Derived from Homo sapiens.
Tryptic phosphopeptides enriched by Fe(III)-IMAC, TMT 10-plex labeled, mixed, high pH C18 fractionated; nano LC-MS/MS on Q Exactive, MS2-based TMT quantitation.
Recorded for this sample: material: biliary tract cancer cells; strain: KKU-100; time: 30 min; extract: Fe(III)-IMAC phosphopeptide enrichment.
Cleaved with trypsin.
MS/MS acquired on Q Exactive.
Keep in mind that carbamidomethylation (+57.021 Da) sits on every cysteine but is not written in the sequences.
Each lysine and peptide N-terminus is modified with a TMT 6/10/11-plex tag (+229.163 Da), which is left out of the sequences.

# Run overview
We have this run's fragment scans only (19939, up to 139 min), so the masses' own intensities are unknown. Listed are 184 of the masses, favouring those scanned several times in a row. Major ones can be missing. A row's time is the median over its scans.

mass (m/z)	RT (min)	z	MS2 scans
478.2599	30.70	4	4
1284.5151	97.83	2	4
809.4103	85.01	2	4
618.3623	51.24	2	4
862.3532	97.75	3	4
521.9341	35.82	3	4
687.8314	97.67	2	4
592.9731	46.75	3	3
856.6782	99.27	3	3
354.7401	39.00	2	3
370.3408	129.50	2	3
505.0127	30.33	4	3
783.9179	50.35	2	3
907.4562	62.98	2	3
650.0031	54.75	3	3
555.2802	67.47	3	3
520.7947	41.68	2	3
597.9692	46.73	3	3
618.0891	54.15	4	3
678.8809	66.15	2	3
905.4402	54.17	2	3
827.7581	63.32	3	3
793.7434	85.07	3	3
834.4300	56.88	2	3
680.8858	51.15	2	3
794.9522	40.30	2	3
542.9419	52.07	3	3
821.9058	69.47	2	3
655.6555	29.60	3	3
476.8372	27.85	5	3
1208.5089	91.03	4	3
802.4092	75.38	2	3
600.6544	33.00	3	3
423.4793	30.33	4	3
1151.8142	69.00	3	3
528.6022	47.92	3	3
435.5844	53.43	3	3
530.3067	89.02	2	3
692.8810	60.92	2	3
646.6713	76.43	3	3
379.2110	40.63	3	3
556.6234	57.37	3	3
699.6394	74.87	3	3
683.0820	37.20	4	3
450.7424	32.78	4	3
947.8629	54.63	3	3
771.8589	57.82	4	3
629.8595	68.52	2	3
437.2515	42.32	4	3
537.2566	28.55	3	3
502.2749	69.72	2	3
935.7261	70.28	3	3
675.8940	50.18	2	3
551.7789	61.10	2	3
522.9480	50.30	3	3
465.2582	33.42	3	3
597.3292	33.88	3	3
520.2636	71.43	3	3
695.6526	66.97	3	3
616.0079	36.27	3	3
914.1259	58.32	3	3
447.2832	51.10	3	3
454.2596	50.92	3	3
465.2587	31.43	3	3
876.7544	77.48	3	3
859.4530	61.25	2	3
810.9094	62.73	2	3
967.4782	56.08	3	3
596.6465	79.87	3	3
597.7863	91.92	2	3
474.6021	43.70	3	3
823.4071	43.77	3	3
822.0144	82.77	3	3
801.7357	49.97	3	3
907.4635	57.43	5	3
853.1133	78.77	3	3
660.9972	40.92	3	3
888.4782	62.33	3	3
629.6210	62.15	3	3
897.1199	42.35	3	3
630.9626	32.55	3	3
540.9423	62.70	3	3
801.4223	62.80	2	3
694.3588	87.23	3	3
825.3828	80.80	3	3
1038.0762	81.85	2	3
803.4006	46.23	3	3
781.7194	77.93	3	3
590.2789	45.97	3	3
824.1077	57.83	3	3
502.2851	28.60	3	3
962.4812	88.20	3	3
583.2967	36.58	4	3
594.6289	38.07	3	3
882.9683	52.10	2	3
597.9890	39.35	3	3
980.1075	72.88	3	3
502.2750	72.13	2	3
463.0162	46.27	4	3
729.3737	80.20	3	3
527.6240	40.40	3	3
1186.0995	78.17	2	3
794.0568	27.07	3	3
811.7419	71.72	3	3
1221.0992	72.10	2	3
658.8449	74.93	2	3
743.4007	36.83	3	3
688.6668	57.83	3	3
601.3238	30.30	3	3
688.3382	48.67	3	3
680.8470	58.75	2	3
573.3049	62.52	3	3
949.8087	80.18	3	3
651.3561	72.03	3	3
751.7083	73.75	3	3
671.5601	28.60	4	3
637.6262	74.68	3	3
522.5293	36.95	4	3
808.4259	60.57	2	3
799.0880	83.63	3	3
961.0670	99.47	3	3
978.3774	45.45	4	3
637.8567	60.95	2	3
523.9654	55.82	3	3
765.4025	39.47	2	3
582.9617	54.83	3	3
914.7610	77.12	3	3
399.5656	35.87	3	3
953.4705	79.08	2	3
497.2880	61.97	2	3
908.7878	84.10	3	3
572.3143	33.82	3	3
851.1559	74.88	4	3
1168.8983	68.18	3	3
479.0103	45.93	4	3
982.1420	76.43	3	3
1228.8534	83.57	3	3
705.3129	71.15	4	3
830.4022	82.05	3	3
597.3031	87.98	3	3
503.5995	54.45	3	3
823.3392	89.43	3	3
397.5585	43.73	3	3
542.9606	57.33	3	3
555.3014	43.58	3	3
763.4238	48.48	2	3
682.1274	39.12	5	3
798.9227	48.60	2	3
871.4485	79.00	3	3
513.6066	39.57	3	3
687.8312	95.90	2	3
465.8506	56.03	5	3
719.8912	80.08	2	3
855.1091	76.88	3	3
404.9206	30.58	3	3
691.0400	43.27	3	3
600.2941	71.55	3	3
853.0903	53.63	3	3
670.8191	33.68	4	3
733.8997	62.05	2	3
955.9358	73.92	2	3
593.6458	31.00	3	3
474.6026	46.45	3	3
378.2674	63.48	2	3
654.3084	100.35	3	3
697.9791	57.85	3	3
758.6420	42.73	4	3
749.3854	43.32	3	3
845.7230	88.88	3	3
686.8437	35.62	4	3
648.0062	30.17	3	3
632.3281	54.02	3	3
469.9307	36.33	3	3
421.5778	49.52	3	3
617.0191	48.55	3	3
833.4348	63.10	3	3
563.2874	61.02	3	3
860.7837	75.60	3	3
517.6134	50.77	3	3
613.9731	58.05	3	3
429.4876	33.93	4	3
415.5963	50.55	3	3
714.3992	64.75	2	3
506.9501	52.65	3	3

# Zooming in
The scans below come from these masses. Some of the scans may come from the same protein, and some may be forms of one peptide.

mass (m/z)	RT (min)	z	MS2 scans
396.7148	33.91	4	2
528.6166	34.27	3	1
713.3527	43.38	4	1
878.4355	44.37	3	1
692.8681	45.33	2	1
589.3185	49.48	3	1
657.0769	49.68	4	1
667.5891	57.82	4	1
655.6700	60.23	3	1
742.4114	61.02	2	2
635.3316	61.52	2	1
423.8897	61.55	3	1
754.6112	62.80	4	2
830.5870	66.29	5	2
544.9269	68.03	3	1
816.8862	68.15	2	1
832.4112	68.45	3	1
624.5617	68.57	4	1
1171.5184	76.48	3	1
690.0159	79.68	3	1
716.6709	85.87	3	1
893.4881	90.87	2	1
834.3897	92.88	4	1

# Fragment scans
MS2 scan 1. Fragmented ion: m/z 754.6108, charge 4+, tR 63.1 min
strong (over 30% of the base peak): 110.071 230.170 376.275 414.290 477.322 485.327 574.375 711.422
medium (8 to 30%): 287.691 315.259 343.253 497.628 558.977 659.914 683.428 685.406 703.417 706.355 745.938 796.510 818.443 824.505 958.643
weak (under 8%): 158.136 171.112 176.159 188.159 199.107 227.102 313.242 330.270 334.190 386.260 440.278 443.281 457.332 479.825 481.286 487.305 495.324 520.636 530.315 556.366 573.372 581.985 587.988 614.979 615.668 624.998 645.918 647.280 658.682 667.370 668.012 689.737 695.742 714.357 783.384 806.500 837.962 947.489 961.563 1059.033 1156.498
ID: IAAPELHKGDS(ph)DS(ph)EEDEPTK (prob. 0.99)
Source protein: Proline-rich protein PRCC (PRCC, Q92733)
Assigned peaks:
110.071,immonium H
171.112,PT-CO internal
199.107,PT internal
227.102,PE internal
230.170,cleaved tag
287.691,y3++
315.259,a1
343.253,b1
376.275,y1
414.290,b2
440.278,b8+++
457.332,a3
477.322,y2
481.286,b7++
485.327,b3
495.324,HK internal
497.628,b10+++
530.315,KGD internal
556.366,y3-H2O
574.375,y3
659.914,b8++
667.370,HKGD internal
683.428,a5
685.406,y4-H2O
703.417,y4
711.422,b5
745.938,b10++
796.510,a6
806.500,b6-H2O
818.443,y5
824.505,b6
837.962,b12-H3PO4++
947.489,y6
961.563,b7

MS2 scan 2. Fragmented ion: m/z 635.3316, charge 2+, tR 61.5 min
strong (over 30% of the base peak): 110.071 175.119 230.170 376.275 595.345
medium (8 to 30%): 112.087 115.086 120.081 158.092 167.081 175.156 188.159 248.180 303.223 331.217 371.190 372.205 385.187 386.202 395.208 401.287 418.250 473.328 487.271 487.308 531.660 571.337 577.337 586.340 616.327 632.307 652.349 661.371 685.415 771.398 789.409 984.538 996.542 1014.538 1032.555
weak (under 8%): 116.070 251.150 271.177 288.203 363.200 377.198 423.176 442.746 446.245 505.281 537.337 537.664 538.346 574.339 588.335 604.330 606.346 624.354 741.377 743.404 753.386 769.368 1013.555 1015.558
ID: TSS(ph)FHLLR (prob. 0.95)
Source protein: Proline-rich protein 12 (PRR12, Q9ULL5)
Assigned peaks:
110.071,immonium H
112.087,immonium R-NH3
120.081,immonium F
158.092,y1-NH3
175.119,y1
230.170,cleaved tag
271.177,y2-NH3
288.203,y2
303.223,a1
331.217,b1
386.202,b5-H3PO4++
401.287,y3
418.250,b2
442.746,b6-H3PO4++
487.271,b3-H3PO4
538.346,y4
586.340,parent-H3PO4++
685.415,y5
771.398,b5-H3PO4

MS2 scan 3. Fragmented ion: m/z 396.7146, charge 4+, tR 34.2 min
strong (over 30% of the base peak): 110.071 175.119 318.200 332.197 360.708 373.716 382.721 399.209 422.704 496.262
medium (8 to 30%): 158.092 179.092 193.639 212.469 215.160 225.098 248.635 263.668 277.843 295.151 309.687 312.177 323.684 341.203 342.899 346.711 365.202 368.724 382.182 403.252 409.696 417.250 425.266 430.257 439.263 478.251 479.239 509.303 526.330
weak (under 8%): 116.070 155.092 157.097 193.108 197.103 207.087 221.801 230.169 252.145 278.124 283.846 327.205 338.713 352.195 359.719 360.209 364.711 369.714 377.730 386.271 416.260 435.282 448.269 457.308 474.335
ID: RAS(ph)HTLLPSHR (prob. 0.95) or RASHT(ph)LLPSHR (prob. 0.05)
Positional isomers that this scan does not fully resolve.
Source protein: Apoptotic chromatin condensation inducer in the nucleus (ACIN1, Q9UKV3)
Assigned peaks for the first candidate:
110.071,immonium H
158.092,y1-NH3
175.119,y1
193.639,b1++
197.103,SH-CO internal
207.087,SH-H2O internal
225.098,SH internal
230.169,cleaved tag
248.635,y4++
263.668,b3-H3PO4++
295.151,y2-NH3
312.177,y2
332.197,b4-H3PO4++
352.195,HTL internal
382.182,y3-NH3
382.721,b5-H3PO4++
386.271,b1
399.209,y3
422.704,b5-H2O++
439.263,b6-H3PO4++
457.308,b2
478.251,y4-H2O
479.239,y4-NH3
496.262,y4
526.330,b3-H3PO4

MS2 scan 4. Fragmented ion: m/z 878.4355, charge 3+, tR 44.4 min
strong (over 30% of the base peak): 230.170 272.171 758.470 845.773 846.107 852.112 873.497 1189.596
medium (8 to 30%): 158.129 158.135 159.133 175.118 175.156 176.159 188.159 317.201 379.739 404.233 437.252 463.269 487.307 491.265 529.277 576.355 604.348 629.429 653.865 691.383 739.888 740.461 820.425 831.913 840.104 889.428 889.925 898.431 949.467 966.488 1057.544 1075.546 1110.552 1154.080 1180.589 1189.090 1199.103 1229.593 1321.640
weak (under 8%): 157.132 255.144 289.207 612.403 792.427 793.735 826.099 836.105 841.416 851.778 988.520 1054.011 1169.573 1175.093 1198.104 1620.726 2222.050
ID: SSSISEEKGDS(ph)DDEKPR (prob. 0.99)
Source protein: Apoptotic chromatin condensation inducer in the nucleus (ACIN1, Q9UKV3)
Assigned peaks:
175.118,y1
230.170,cleaved tag
255.144,y2-NH3
272.171,y2
289.207,a1
317.201,b1
379.739,y4++
404.233,b2
437.252,y5++
463.269,a3
487.307,EK internal
491.265,b3
529.277,y7-H3PO4++
576.355,a4
604.348,b4
612.403,y3-NH3
629.429,y3
653.865,b8++
691.383,b5
739.888,b10++
740.461,y4-H2O
758.470,y4
792.427,a6
820.425,b6
831.913,b12-H3PO4++
845.773,parent-H3PO4+++
846.107,parent-H3PO4+++ 13C
873.497,y5
889.428,b13-H3PO4++
889.925,b13-H3PO4++ 13C
898.431,y11-H2O++
949.467,b7
966.488,y13-H3PO4++
988.520,y6
1057.544,y7-H3PO4
1229.593,y9-H3PO4

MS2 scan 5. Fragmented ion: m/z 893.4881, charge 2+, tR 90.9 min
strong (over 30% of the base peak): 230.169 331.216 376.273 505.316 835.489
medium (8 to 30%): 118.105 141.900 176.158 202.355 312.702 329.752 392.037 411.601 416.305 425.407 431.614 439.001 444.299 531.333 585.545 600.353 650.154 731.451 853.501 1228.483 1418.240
ID: TISS(ph)LEEIVEK (prob. 0.98)
Source protein: Transmembrane protein 192 (TMEM192, Q8IY95)
Assigned peaks:
230.169,cleaved tag
331.216,b1
376.273,y1
416.305,a2
444.299,b2
505.316,y2
531.333,b3
600.353,b4-H3PO4

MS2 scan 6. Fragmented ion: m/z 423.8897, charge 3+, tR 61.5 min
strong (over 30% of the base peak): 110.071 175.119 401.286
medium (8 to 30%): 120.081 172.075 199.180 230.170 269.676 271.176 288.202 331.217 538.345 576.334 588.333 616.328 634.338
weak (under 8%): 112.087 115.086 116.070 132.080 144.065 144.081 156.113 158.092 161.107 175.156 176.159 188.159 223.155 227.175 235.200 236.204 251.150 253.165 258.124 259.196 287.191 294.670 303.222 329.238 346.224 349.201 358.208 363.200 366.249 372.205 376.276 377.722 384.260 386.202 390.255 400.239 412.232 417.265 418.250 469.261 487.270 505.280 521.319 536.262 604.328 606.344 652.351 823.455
The same neutral mass as scan 2, in a different charge state and at about the same time. The peaks in common include that scan's b1, b2, y1, y2, y3 and y4.
ID: TSS(ph)FHLLR (prob. 0.95)
Source protein: Proline-rich protein 12 (PRR12, Q9ULL5)
Assigned peaks:
110.071,immonium H
112.087,immonium R-NH3
120.081,immonium F
158.092,y1-NH3
175.119,y1
199.180,LL-CO internal
223.155,HL-CO internal
227.175,LL internal
230.170,cleaved tag
251.150,HL internal
269.676,y4++
271.176,y2-NH3
288.202,y2
303.222,a1
331.217,b1
377.722,y6-H3PO4++
384.260,y3-NH3
386.202,b5-H3PO4++
390.255,a2
400.239,b2-H2O
401.286,y3
418.250,b2
487.270,b3-H3PO4
521.319,y4-NH3
538.345,y4
634.338,b4-H3PO4

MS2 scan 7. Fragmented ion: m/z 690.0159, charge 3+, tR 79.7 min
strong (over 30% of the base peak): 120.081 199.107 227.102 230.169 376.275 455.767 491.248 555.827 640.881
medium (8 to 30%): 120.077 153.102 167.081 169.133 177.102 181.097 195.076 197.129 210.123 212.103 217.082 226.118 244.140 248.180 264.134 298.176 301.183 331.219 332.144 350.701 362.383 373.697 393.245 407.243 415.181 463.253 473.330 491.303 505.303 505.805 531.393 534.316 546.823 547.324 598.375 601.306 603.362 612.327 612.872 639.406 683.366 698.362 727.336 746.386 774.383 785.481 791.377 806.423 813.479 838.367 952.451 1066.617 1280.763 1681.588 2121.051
ID: RNEALPVTLGFQT(ph)PES (prob. 0.99)
Source protein: Cytoskeleton-associated protein 2-like (CKAP2L, Q8IYA6)
Assigned peaks:
120.081,immonium F
217.082,y2-H2O
230.169,cleaved tag
298.176,PVT internal
332.144,y3
350.701,b4++
407.243,b5++
415.181,y4-H3PO4
455.767,b6++
505.303,b7++
505.805,b7++ 13C
546.823,b8-H2O++
555.827,b8++
603.362,b9-H2O++
612.327,b3-NH3
640.881,b10++
683.366,b4-NH3
785.481,a5
813.479,b5
1280.763,b10

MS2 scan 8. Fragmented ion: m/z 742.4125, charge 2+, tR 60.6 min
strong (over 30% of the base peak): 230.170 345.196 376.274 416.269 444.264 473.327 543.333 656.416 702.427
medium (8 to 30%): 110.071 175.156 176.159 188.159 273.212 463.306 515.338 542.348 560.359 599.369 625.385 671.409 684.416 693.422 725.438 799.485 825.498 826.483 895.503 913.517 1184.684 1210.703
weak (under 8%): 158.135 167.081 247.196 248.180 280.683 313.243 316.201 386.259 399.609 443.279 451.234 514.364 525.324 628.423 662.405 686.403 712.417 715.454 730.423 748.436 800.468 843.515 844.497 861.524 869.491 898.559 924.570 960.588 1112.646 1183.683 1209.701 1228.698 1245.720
ID: DVVLSTS(ph)PK (prob. 0.40) or DVVLST(ph)SPK (prob. 0.30) or DVVLS(ph)TSPK (prob. 0.25)
Positional isomers that this scan does not fully resolve.
Source protein: Ubiquitin carboxyl-terminal hydrolase 36 (USP36, Q9P275)
Assigned peaks for the first candidate:
230.170,cleaved tag
345.196,b1
376.274,y1
416.269,a2
444.264,b2
473.327,y2
515.338,a3
525.324,b3-H2O
542.348,y3-H3PO4
543.333,b3
628.423,a4
656.416,b4
693.422,parent-H3PO4++
725.438,b5-H2O
730.423,y5-H3PO4
826.483,b6-H2O
843.515,y6-H3PO4
844.497,b6
913.517,b7-H3PO4

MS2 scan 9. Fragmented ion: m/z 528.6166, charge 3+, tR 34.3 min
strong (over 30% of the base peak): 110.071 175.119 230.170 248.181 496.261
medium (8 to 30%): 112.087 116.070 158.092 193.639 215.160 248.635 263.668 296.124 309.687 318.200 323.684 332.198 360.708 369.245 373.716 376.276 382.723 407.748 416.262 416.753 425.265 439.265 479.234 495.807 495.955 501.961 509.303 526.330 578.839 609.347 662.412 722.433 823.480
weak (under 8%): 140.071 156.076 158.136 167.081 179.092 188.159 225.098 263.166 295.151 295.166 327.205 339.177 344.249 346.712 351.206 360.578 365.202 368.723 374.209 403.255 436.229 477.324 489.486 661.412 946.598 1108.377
Same neutral mass as scan 3, at another charge and at about the same time. The peaks in common include that scan's b1++, y1, y4 and y4++.
ID: RAS(ph)HTLLPSHR (prob. 0.99)
Source protein: Apoptotic chromatin condensation inducer in the nucleus (ACIN1, Q9UKV3)
Assigned peaks:
110.071,immonium H
112.087,immonium R-NH3
158.092,y1-NH3
175.119,y1
193.639,b1++
225.098,SH internal
230.170,cleaved tag
248.635,y4++
263.668,b3-H3PO4++
295.151,y2-NH3
332.198,b4-H3PO4++
382.723,b5-H3PO4++
439.265,b6-H3PO4++
479.234,y4-NH3
495.807,b7-H3PO4++
495.955,parent-H3PO4+++
496.261,y4
526.330,b3-H3PO4
609.347,y5
722.433,y6
823.480,y7

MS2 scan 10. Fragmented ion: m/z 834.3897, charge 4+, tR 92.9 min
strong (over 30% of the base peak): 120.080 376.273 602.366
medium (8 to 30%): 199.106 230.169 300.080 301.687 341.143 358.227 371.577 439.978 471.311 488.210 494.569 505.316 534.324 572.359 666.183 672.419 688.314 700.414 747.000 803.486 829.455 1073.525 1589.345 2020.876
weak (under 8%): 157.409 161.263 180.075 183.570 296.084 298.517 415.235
ID: QITQEEDDS(ph)DEEVAPENFFSLPEK (prob. 0.45) or QITQEEDDSDEEVAPENFFS(ph)LPEK (prob. 0.45)
Positional isomers that this scan does not fully resolve.
Source protein: Proline-rich protein PRCC (PRCC, Q92733)
Assigned peaks for the first candidate:
120.080,immonium F
230.169,cleaved tag
301.687,y3++
341.143,PEN internal
358.227,b1
376.273,y1
471.311,b2
488.210,PENF internal
505.316,y2
572.359,b3
602.366,y3
672.419,a4
700.414,b4
829.455,b5
1073.525,b7

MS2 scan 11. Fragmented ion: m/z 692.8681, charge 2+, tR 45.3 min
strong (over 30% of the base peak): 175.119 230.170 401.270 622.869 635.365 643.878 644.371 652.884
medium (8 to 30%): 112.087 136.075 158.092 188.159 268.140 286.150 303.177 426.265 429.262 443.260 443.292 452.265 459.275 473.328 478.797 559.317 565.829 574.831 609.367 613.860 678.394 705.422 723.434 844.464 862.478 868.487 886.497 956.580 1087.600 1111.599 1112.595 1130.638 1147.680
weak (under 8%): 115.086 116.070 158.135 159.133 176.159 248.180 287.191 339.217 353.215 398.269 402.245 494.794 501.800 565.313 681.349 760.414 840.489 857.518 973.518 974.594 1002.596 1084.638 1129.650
ID: GRPS(ph)LYVQR (prob. 0.99)
Source protein: Mitotic interactor and substrate of PLK1 (MISP, Q8IVT2)
Assigned peaks:
112.087,immonium R-NH3
136.075,immonium Y
158.092,y1-NH3
175.119,y1
230.170,cleaved tag
286.150,y2-NH3
287.191,b1
303.177,y2
402.245,y3
426.265,b2-NH3
443.260,b6-H3PO4++
443.292,b2
565.313,y4
609.367,b4-H3PO4
643.878,parent-H3PO4++
678.394,y5
844.464,y7-H3PO4

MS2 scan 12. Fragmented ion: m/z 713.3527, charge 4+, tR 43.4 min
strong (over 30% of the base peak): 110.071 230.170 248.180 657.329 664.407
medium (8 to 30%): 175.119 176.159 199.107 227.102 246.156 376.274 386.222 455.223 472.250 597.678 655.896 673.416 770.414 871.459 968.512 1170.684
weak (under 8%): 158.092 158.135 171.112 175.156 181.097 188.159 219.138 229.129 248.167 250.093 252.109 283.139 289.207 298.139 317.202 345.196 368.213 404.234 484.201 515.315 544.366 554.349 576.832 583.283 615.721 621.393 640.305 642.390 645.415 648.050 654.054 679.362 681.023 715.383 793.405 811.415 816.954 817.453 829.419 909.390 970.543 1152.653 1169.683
ID: not identified

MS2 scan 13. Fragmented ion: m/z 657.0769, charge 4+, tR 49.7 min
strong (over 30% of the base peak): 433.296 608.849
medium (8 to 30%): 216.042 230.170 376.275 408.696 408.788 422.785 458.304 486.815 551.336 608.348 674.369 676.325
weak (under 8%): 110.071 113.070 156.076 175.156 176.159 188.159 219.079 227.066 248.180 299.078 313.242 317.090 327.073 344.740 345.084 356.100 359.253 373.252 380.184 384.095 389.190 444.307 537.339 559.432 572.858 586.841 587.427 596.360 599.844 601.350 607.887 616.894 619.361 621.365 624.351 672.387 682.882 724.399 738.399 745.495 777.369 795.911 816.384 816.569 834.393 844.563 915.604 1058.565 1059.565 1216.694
ID: KTGVAGEDMQDNSGTY(ph)GK (prob. 0.95)
Source protein: Protein kinase C delta type (PRKCD, Q05655)
Assigned peaks:
216.042,immonium Y(ph)
230.170,cleaved tag
317.090,TY(ph)-CO internal
327.073,TY(ph)-H2O internal
344.740,b2++
345.084,TY(ph) internal
373.252,b3++
376.275,y1
380.184,y4-H2O++
389.190,y4++
408.696,y5-H2O++
422.785,b4++
433.296,y2
458.304,b5++
486.815,b6++
551.336,b7++
559.432,a1
587.427,b1
599.844,b8-H2O++
608.849,b8++
674.369,b9++
676.325,y3
738.399,b10++
745.495,b3
777.369,y4
795.911,b11++
816.384,y5-H2O
816.569,a4
834.393,y5
844.563,b4
915.604,b5
1216.694,b8

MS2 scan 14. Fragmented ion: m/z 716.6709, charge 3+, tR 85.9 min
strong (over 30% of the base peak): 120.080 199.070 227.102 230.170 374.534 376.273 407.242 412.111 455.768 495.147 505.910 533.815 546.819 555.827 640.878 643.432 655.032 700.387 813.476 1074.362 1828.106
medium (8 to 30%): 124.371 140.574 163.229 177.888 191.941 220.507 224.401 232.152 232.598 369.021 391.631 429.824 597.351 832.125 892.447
Compared with scan 7, this peptide measures about 79.97 Da heavier. Shared peaks include scan 7's b5, b5++, b6++, b8++ and b10++. Moved by the same mass: scan 7's y3 to 412.111.
ID: RNEALPVTLGFQT(ph)PES(ph) (prob. 0.90)
Source protein: Cytoskeleton-associated protein 2-like (CKAP2L, Q8IYA6)
Assigned peaks:
120.080,immonium F
227.102,PE internal
230.170,cleaved tag
407.242,b5++
412.111,y3
455.768,b6++
495.147,y4-H3PO4
546.819,b8-H2O++
555.827,b8++
640.878,b10++
700.387,b4
813.476,b5

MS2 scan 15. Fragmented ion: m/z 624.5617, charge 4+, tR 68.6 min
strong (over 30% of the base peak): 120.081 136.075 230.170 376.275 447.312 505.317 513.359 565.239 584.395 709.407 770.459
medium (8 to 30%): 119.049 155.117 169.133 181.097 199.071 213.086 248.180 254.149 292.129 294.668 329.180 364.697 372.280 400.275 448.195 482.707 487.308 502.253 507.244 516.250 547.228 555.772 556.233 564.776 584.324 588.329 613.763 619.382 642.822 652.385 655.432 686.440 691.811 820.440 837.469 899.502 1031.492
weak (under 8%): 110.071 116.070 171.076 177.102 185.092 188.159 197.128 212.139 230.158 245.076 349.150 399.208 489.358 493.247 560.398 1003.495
ID: RSDS(ph)ASSEPVGIYQGFEK (prob. 0.95)
Source protein: Protein kinase C delta type (PRKCD, Q05655)
Assigned peaks:
120.081,immonium F
136.075,immonium Y
169.133,PV-CO internal
197.128,PV internal
230.170,cleaved tag
254.149,PVG internal
292.129,YQ internal
294.668,b3++
329.180,b4-H3PO4++
349.150,YQG internal
364.697,b5-H3PO4++
376.275,y1
448.195,b6-H2O++
487.308,y2-H2O
505.317,y2
516.250,b8-H3PO4++
556.233,b8-H2O++
564.776,b9-H3PO4++
565.239,b8++
588.329,b3
613.763,b9++
642.822,b11-H3PO4++
652.385,y3
691.811,b11++
709.407,y4
820.440,y5-NH3
837.469,y5
1031.492,b8-H3PO4

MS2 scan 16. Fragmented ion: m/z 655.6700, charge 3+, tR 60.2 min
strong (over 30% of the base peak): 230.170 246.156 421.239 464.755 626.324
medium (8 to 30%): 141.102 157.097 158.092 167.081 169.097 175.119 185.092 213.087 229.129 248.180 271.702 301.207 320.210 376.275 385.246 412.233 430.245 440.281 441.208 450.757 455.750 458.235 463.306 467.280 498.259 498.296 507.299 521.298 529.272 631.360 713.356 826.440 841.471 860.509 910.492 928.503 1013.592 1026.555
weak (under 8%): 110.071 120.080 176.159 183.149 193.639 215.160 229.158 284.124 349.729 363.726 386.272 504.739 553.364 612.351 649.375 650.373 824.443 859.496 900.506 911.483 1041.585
ID: RALS(ph)SDSILSPAPDAR (prob. 0.90) or RALSS(ph)DSILSPAPDAR (prob. 0.05)
Positional isomers that this scan does not fully resolve.
Source protein: Mitotic interactor and substrate of PLK1 (MISP, Q8IVT2)
Assigned peaks for the first candidate:
141.102,PA-CO internal
157.097,SP-CO internal
158.092,y1-NH3
167.081,SP-H2O internal
169.097,PA internal
175.119,y1
185.092,SP internal
193.639,b1++
213.087,PD internal
229.129,y2-NH3
229.158,b2++
230.170,cleaved tag
246.156,y2
284.124,APD internal
320.210,b4-H3PO4++
363.726,b5-H3PO4++
386.272,b1
421.239,b6-H3PO4++
440.281,b2-NH3
441.208,y4-NH3
458.235,y4
464.755,b7-H3PO4++
504.739,b7-H2O++
521.298,b8-H3PO4++
529.272,y5
553.364,b3-NH3
626.324,y6
713.356,y7
826.440,y8
841.471,b6-H3PO4
928.503,b7-H3PO4
1026.555,y10
1041.585,b8-H3PO4

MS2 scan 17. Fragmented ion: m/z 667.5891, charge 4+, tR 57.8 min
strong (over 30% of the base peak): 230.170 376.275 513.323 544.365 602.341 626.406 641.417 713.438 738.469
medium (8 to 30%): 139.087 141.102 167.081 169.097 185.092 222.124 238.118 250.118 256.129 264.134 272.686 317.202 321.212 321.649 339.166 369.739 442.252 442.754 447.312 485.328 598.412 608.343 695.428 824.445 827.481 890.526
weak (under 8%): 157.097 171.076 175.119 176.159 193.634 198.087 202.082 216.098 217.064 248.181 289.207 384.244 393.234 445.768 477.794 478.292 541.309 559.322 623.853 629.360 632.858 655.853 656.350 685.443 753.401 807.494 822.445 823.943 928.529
ID: SPVLSNTTTEPASTM(ox)S(ph)PPPAK (prob. 0.80) or SPVLSNTTTEPAS(ph)TM(ox)SPPPAK (prob. 0.05) or SPVLSNTTTEPAST(ph)M(ox)SPPPAK (prob. 0.05)
Positional isomers that this scan does not fully resolve.
Source protein: Ubiquitin carboxyl-terminal hydrolase 36 (USP36, Q9P275)
Assigned peaks for the first candidate:
141.102,PA-CO internal
169.097,PA internal
198.087,NT-H2O internal
202.082,SN internal
216.098,NT internal
230.170,cleaved tag
238.118,PAS-H2O internal
256.129,PAS internal
272.686,y3++
289.207,a1
317.202,b1
321.212,y4++
369.739,y5++
376.275,y1
447.312,y2
485.328,a3
513.323,b3
544.365,y3
598.412,a4
626.406,b4
641.417,y4
655.853,y11-H3PO4++
656.350,y11-H3PO4++ 13C
685.443,a5
695.428,b5-H2O
713.438,b5
738.469,y5
807.494,y6-H3PO4
827.481,b6
928.529,b7

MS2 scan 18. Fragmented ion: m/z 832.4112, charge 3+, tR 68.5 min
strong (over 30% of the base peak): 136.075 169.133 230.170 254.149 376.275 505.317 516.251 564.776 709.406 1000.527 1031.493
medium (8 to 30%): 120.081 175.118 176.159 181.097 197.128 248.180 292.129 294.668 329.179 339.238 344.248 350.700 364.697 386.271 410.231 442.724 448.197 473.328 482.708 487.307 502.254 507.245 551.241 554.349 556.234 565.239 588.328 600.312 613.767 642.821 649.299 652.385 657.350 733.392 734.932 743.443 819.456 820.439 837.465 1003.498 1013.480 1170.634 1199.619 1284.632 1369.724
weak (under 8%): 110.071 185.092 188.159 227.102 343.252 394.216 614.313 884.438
Same neutral mass as scan 15, in a different charge state and at about the same time. Recurring here: that scan's b3++, b8++, b9++, y1, y2, y3, y4 and y5.
ID: RSDS(ph)ASSEPVGIYQGFEK (prob. 0.98)
Source protein: Protein kinase C delta type (PRKCD, Q05655)
Assigned peaks:
120.081,immonium F
136.075,immonium Y
169.133,PV-CO internal
197.128,PV internal
227.102,EP internal
230.170,cleaved tag
254.149,PVG internal
292.129,YQ internal
294.668,b3++
329.179,b4-H3PO4++
364.697,b5-H3PO4++
376.275,y1
386.271,b1
410.231,y5-H2O++
448.197,b6-H2O++
487.307,y2-H2O
505.317,y2
516.251,b8-H3PO4++
556.234,b8-H2O++
564.776,b9-H3PO4++
565.239,b8++
588.328,b3
613.767,b9++
614.313,b10-H3PO4++
642.821,b11-H3PO4++
652.385,y3
657.350,b4-H3PO4
709.406,y4
819.456,y5-H2O
820.439,y5-NH3
837.465,y5
1000.527,y6
1031.493,b8-H3PO4
1170.634,y8
1284.632,b11-H3PO4

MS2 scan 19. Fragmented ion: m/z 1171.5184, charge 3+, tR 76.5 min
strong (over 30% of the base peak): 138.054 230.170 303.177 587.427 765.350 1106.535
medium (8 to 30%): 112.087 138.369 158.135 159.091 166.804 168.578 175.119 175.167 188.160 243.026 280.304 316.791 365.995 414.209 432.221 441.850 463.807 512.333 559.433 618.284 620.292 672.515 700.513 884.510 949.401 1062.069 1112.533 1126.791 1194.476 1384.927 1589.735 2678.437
ID: KLPEPLSWRS(ph)DEEDEDS(ph)DFGEEQR with an M+1 precursor (prob. 0.55) or KLPEPLS(ph)WRSDEEDEDS(ph)DFGEEQR with an M+1 precursor (prob. 0.35)
Positional isomers that this scan does not fully resolve.
Source protein: Glycerol-3-phosphate acyltransferase 1, mitochondrial (GPAM, Q9HCL2)
Assigned peaks for the first candidate:
112.087,immonium R-NH3
159.091,immonium W
175.119,y1
230.170,cleaved tag
303.177,y2
414.209,y3-H2O
432.221,y3
463.807,b4++
512.333,b5++
559.433,a1
587.427,b1
618.284,y5
672.515,a2
700.513,b2
765.350,y6
949.401,y8-H3PO4
1062.069,b14-H3PO4++

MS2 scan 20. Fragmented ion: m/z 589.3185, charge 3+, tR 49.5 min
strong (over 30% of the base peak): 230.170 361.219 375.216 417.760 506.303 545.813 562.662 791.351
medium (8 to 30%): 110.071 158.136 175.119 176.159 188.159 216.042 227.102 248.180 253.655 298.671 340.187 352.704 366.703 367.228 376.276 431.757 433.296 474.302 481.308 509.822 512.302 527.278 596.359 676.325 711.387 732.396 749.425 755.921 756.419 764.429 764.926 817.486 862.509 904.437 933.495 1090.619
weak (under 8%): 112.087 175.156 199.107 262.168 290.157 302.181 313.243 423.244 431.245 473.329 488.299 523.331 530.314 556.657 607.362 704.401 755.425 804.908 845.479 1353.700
ID: HRPELIDY(ph)GK (prob. 0.99)
Source protein: Alpha-actinin-1 (ACTN1, P12814)
Assigned peaks:
110.071,immonium H
112.087,immonium R-NH3
199.107,PE-CO internal
216.042,immonium Y(ph)
227.102,PE internal
230.170,cleaved tag
253.655,b2-NH3++
262.168,b2++
302.181,b3-NH3++
340.187,PEL internal
366.703,b4-NH3++
367.228,b1
375.216,b4++
376.276,y1
423.244,b5-NH3++
431.757,b5++
433.296,y2
488.299,b6++
506.303,b2-NH3
523.331,b2
545.813,b7++
556.657,parent-H3PO4+++
676.325,y3
732.396,b4-NH3
749.425,b4
791.351,y4
845.479,b5-NH3
862.509,b5
904.437,y5
1090.619,b7

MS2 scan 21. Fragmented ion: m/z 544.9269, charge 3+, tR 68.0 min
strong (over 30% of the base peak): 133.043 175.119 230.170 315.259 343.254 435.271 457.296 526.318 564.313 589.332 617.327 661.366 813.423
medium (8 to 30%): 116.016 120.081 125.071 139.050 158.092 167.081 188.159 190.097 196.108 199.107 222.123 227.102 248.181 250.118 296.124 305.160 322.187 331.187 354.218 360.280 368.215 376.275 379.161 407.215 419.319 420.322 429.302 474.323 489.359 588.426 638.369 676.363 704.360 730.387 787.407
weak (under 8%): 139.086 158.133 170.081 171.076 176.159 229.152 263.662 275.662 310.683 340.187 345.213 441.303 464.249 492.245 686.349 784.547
ID: LNCSTS(ph)PEIFR (prob. 0.90) or LNCST(ph)SPEIFR (prob. 0.05)
Positional isomers that this scan does not fully resolve.
Source protein: La-related protein 6 (LARP6, Q9BRS8)
Assigned peaks for the first candidate:
120.081,immonium F
133.043,immonium C(cam)
158.092,y1-NH3
175.119,y1
199.107,PE-CO internal
227.102,PE internal
230.170,cleaved tag
305.160,y2-NH3
315.259,a1
322.187,y2
331.187,y5++
340.187,PEI internal
343.254,b1
429.302,a2
435.271,y3
457.296,b2
564.313,y4
589.332,a3
617.327,b3
661.366,y5
676.363,a4
686.349,b4-H2O
704.360,b4
730.387,y6-H3PO4

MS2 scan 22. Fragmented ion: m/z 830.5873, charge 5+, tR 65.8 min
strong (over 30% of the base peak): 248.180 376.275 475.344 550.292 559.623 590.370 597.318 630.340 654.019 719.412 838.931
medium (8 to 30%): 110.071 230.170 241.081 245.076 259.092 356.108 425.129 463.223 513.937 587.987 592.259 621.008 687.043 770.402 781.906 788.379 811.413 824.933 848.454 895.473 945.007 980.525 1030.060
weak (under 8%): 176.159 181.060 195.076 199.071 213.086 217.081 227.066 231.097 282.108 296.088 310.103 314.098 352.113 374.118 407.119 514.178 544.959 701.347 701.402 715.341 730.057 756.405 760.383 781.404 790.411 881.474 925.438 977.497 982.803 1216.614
ID: unidentified

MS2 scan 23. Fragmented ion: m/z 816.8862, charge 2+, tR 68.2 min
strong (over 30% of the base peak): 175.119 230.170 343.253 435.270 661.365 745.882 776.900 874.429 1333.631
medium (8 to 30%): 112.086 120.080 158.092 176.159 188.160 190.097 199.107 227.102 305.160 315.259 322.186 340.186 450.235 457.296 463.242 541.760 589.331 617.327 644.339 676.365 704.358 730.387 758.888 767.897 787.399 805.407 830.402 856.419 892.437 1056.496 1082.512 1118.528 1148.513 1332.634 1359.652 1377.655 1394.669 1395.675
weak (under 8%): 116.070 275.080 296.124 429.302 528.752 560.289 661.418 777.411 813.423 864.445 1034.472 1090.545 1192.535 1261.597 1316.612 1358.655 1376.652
Same neutral mass as scan 21, in a different charge state and at about the same time. Recurring here: scan 21's b1, b2, b3, b4, y1, y2, y3 and y5.
ID: LNCSTS(ph)PEIFR (prob. 0.99)
Source protein: La-related protein 6 (LARP6, Q9BRS8)
Assigned peaks:
112.086,immonium R-NH3
120.080,immonium F
158.092,y1-NH3
175.119,y1
199.107,PE-CO internal
227.102,PE internal
230.170,cleaved tag
275.080,NC internal
305.160,y2-NH3
315.259,a1
322.186,y2
340.186,PEI internal
343.253,b1
429.302,a2
435.270,y3
457.296,b2
589.331,a3
617.327,b3
644.339,y5-NH3
661.365,y5
676.365,a4
704.358,b4
730.387,y6-H3PO4
767.897,parent-H3PO4++
777.411,a5
787.399,b5-H2O
805.407,b5
874.429,b6-H3PO4
1192.535,y10-H3PO4

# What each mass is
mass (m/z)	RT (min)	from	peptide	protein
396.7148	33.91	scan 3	RAS(ph)HTLLPSHR (site uncertain)	ACIN1
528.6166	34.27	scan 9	RAS(ph)HTLLPSHR	ACIN1
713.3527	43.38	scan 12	unassigned	-
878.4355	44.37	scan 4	SSSISEEKGDS(ph)DDEKPR	ACIN1
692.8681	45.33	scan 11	GRPS(ph)LYVQR	MISP
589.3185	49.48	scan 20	HRPELIDY(ph)GK	ACTN1
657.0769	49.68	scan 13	KTGVAGEDMQDNSGTY(ph)GK	PRKCD
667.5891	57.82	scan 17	SPVLSNTTTEPASTM(ox)S(ph)PPPAK (site uncertain)	USP36
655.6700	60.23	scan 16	RALS(ph)SDSILSPAPDAR (site uncertain)	MISP
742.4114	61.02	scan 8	DVVLSTS(ph)PK (site uncertain)	USP36
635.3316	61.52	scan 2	TSS(ph)FHLLR	PRR12
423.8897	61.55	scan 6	TSS(ph)FHLLR	PRR12
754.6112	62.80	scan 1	IAAPELHKGDS(ph)DS(ph)EEDEPTK	PRCC
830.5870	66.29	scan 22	unassigned	-
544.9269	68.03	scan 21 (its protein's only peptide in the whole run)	LNCSTS(ph)PEIFR (site uncertain)	LARP6 (rests on one peptide)
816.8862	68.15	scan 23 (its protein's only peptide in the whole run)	LNCSTS(ph)PEIFR	LARP6 (rests on one peptide)
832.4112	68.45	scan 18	RSDS(ph)ASSEPVGIYQGFEK	PRKCD
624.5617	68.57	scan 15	RSDS(ph)ASSEPVGIYQGFEK	PRKCD
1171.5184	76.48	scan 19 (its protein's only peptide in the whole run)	KLPEPLSWRS(ph)DEEDEDS(ph)DFGEEQR with an M+1 precursor (site uncertain)	GPAM (rests on one peptide)
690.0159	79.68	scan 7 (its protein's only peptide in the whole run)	RNEALPVTLGFQT(ph)PES	CKAP2L (rests on one peptide)
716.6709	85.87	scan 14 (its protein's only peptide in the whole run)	RNEALPVTLGFQT(ph)PES(ph)	CKAP2L (rests on one peptide)
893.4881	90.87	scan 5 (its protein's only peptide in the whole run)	TISS(ph)LEEIVEK	TMEM192 (rests on one peptide)
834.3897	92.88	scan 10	QITQEEDDS(ph)DEEVAPENFFSLPEK (site uncertain)	PRCC

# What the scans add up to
- Scans 1 and 10: 2 peptides of Proline-rich protein PRCC (PRCC, Q92733). These scans cover residues 147-166 and 259-282 of its 491 residues.
- Scans 3, 4 and 9: 2 peptides of Apoptotic chromatin condensation inducer in the nucleus (ACIN1, Q9UKV3). These scans cover residues 206-222 and 559-569 of its 1341 residues.
- Scans 8 and 17: 2 peptides of Ubiquitin carboxyl-terminal hydrolase 36 (USP36, Q9P275). These scans cover residues 576-584 and 667-687 of its 1123 residues.
- Scans 11 and 16: 2 peptides of Mitotic interactor and substrate of PLK1 (MISP, Q8IVT2). These scans cover residues 345-353 and 391-406 of its 679 residues.
- Scans 13, 15 and 18: 2 peptides of Protein kinase C delta type (PRKCD, Q05655). These scans cover residues 301-336 of its 676 residues.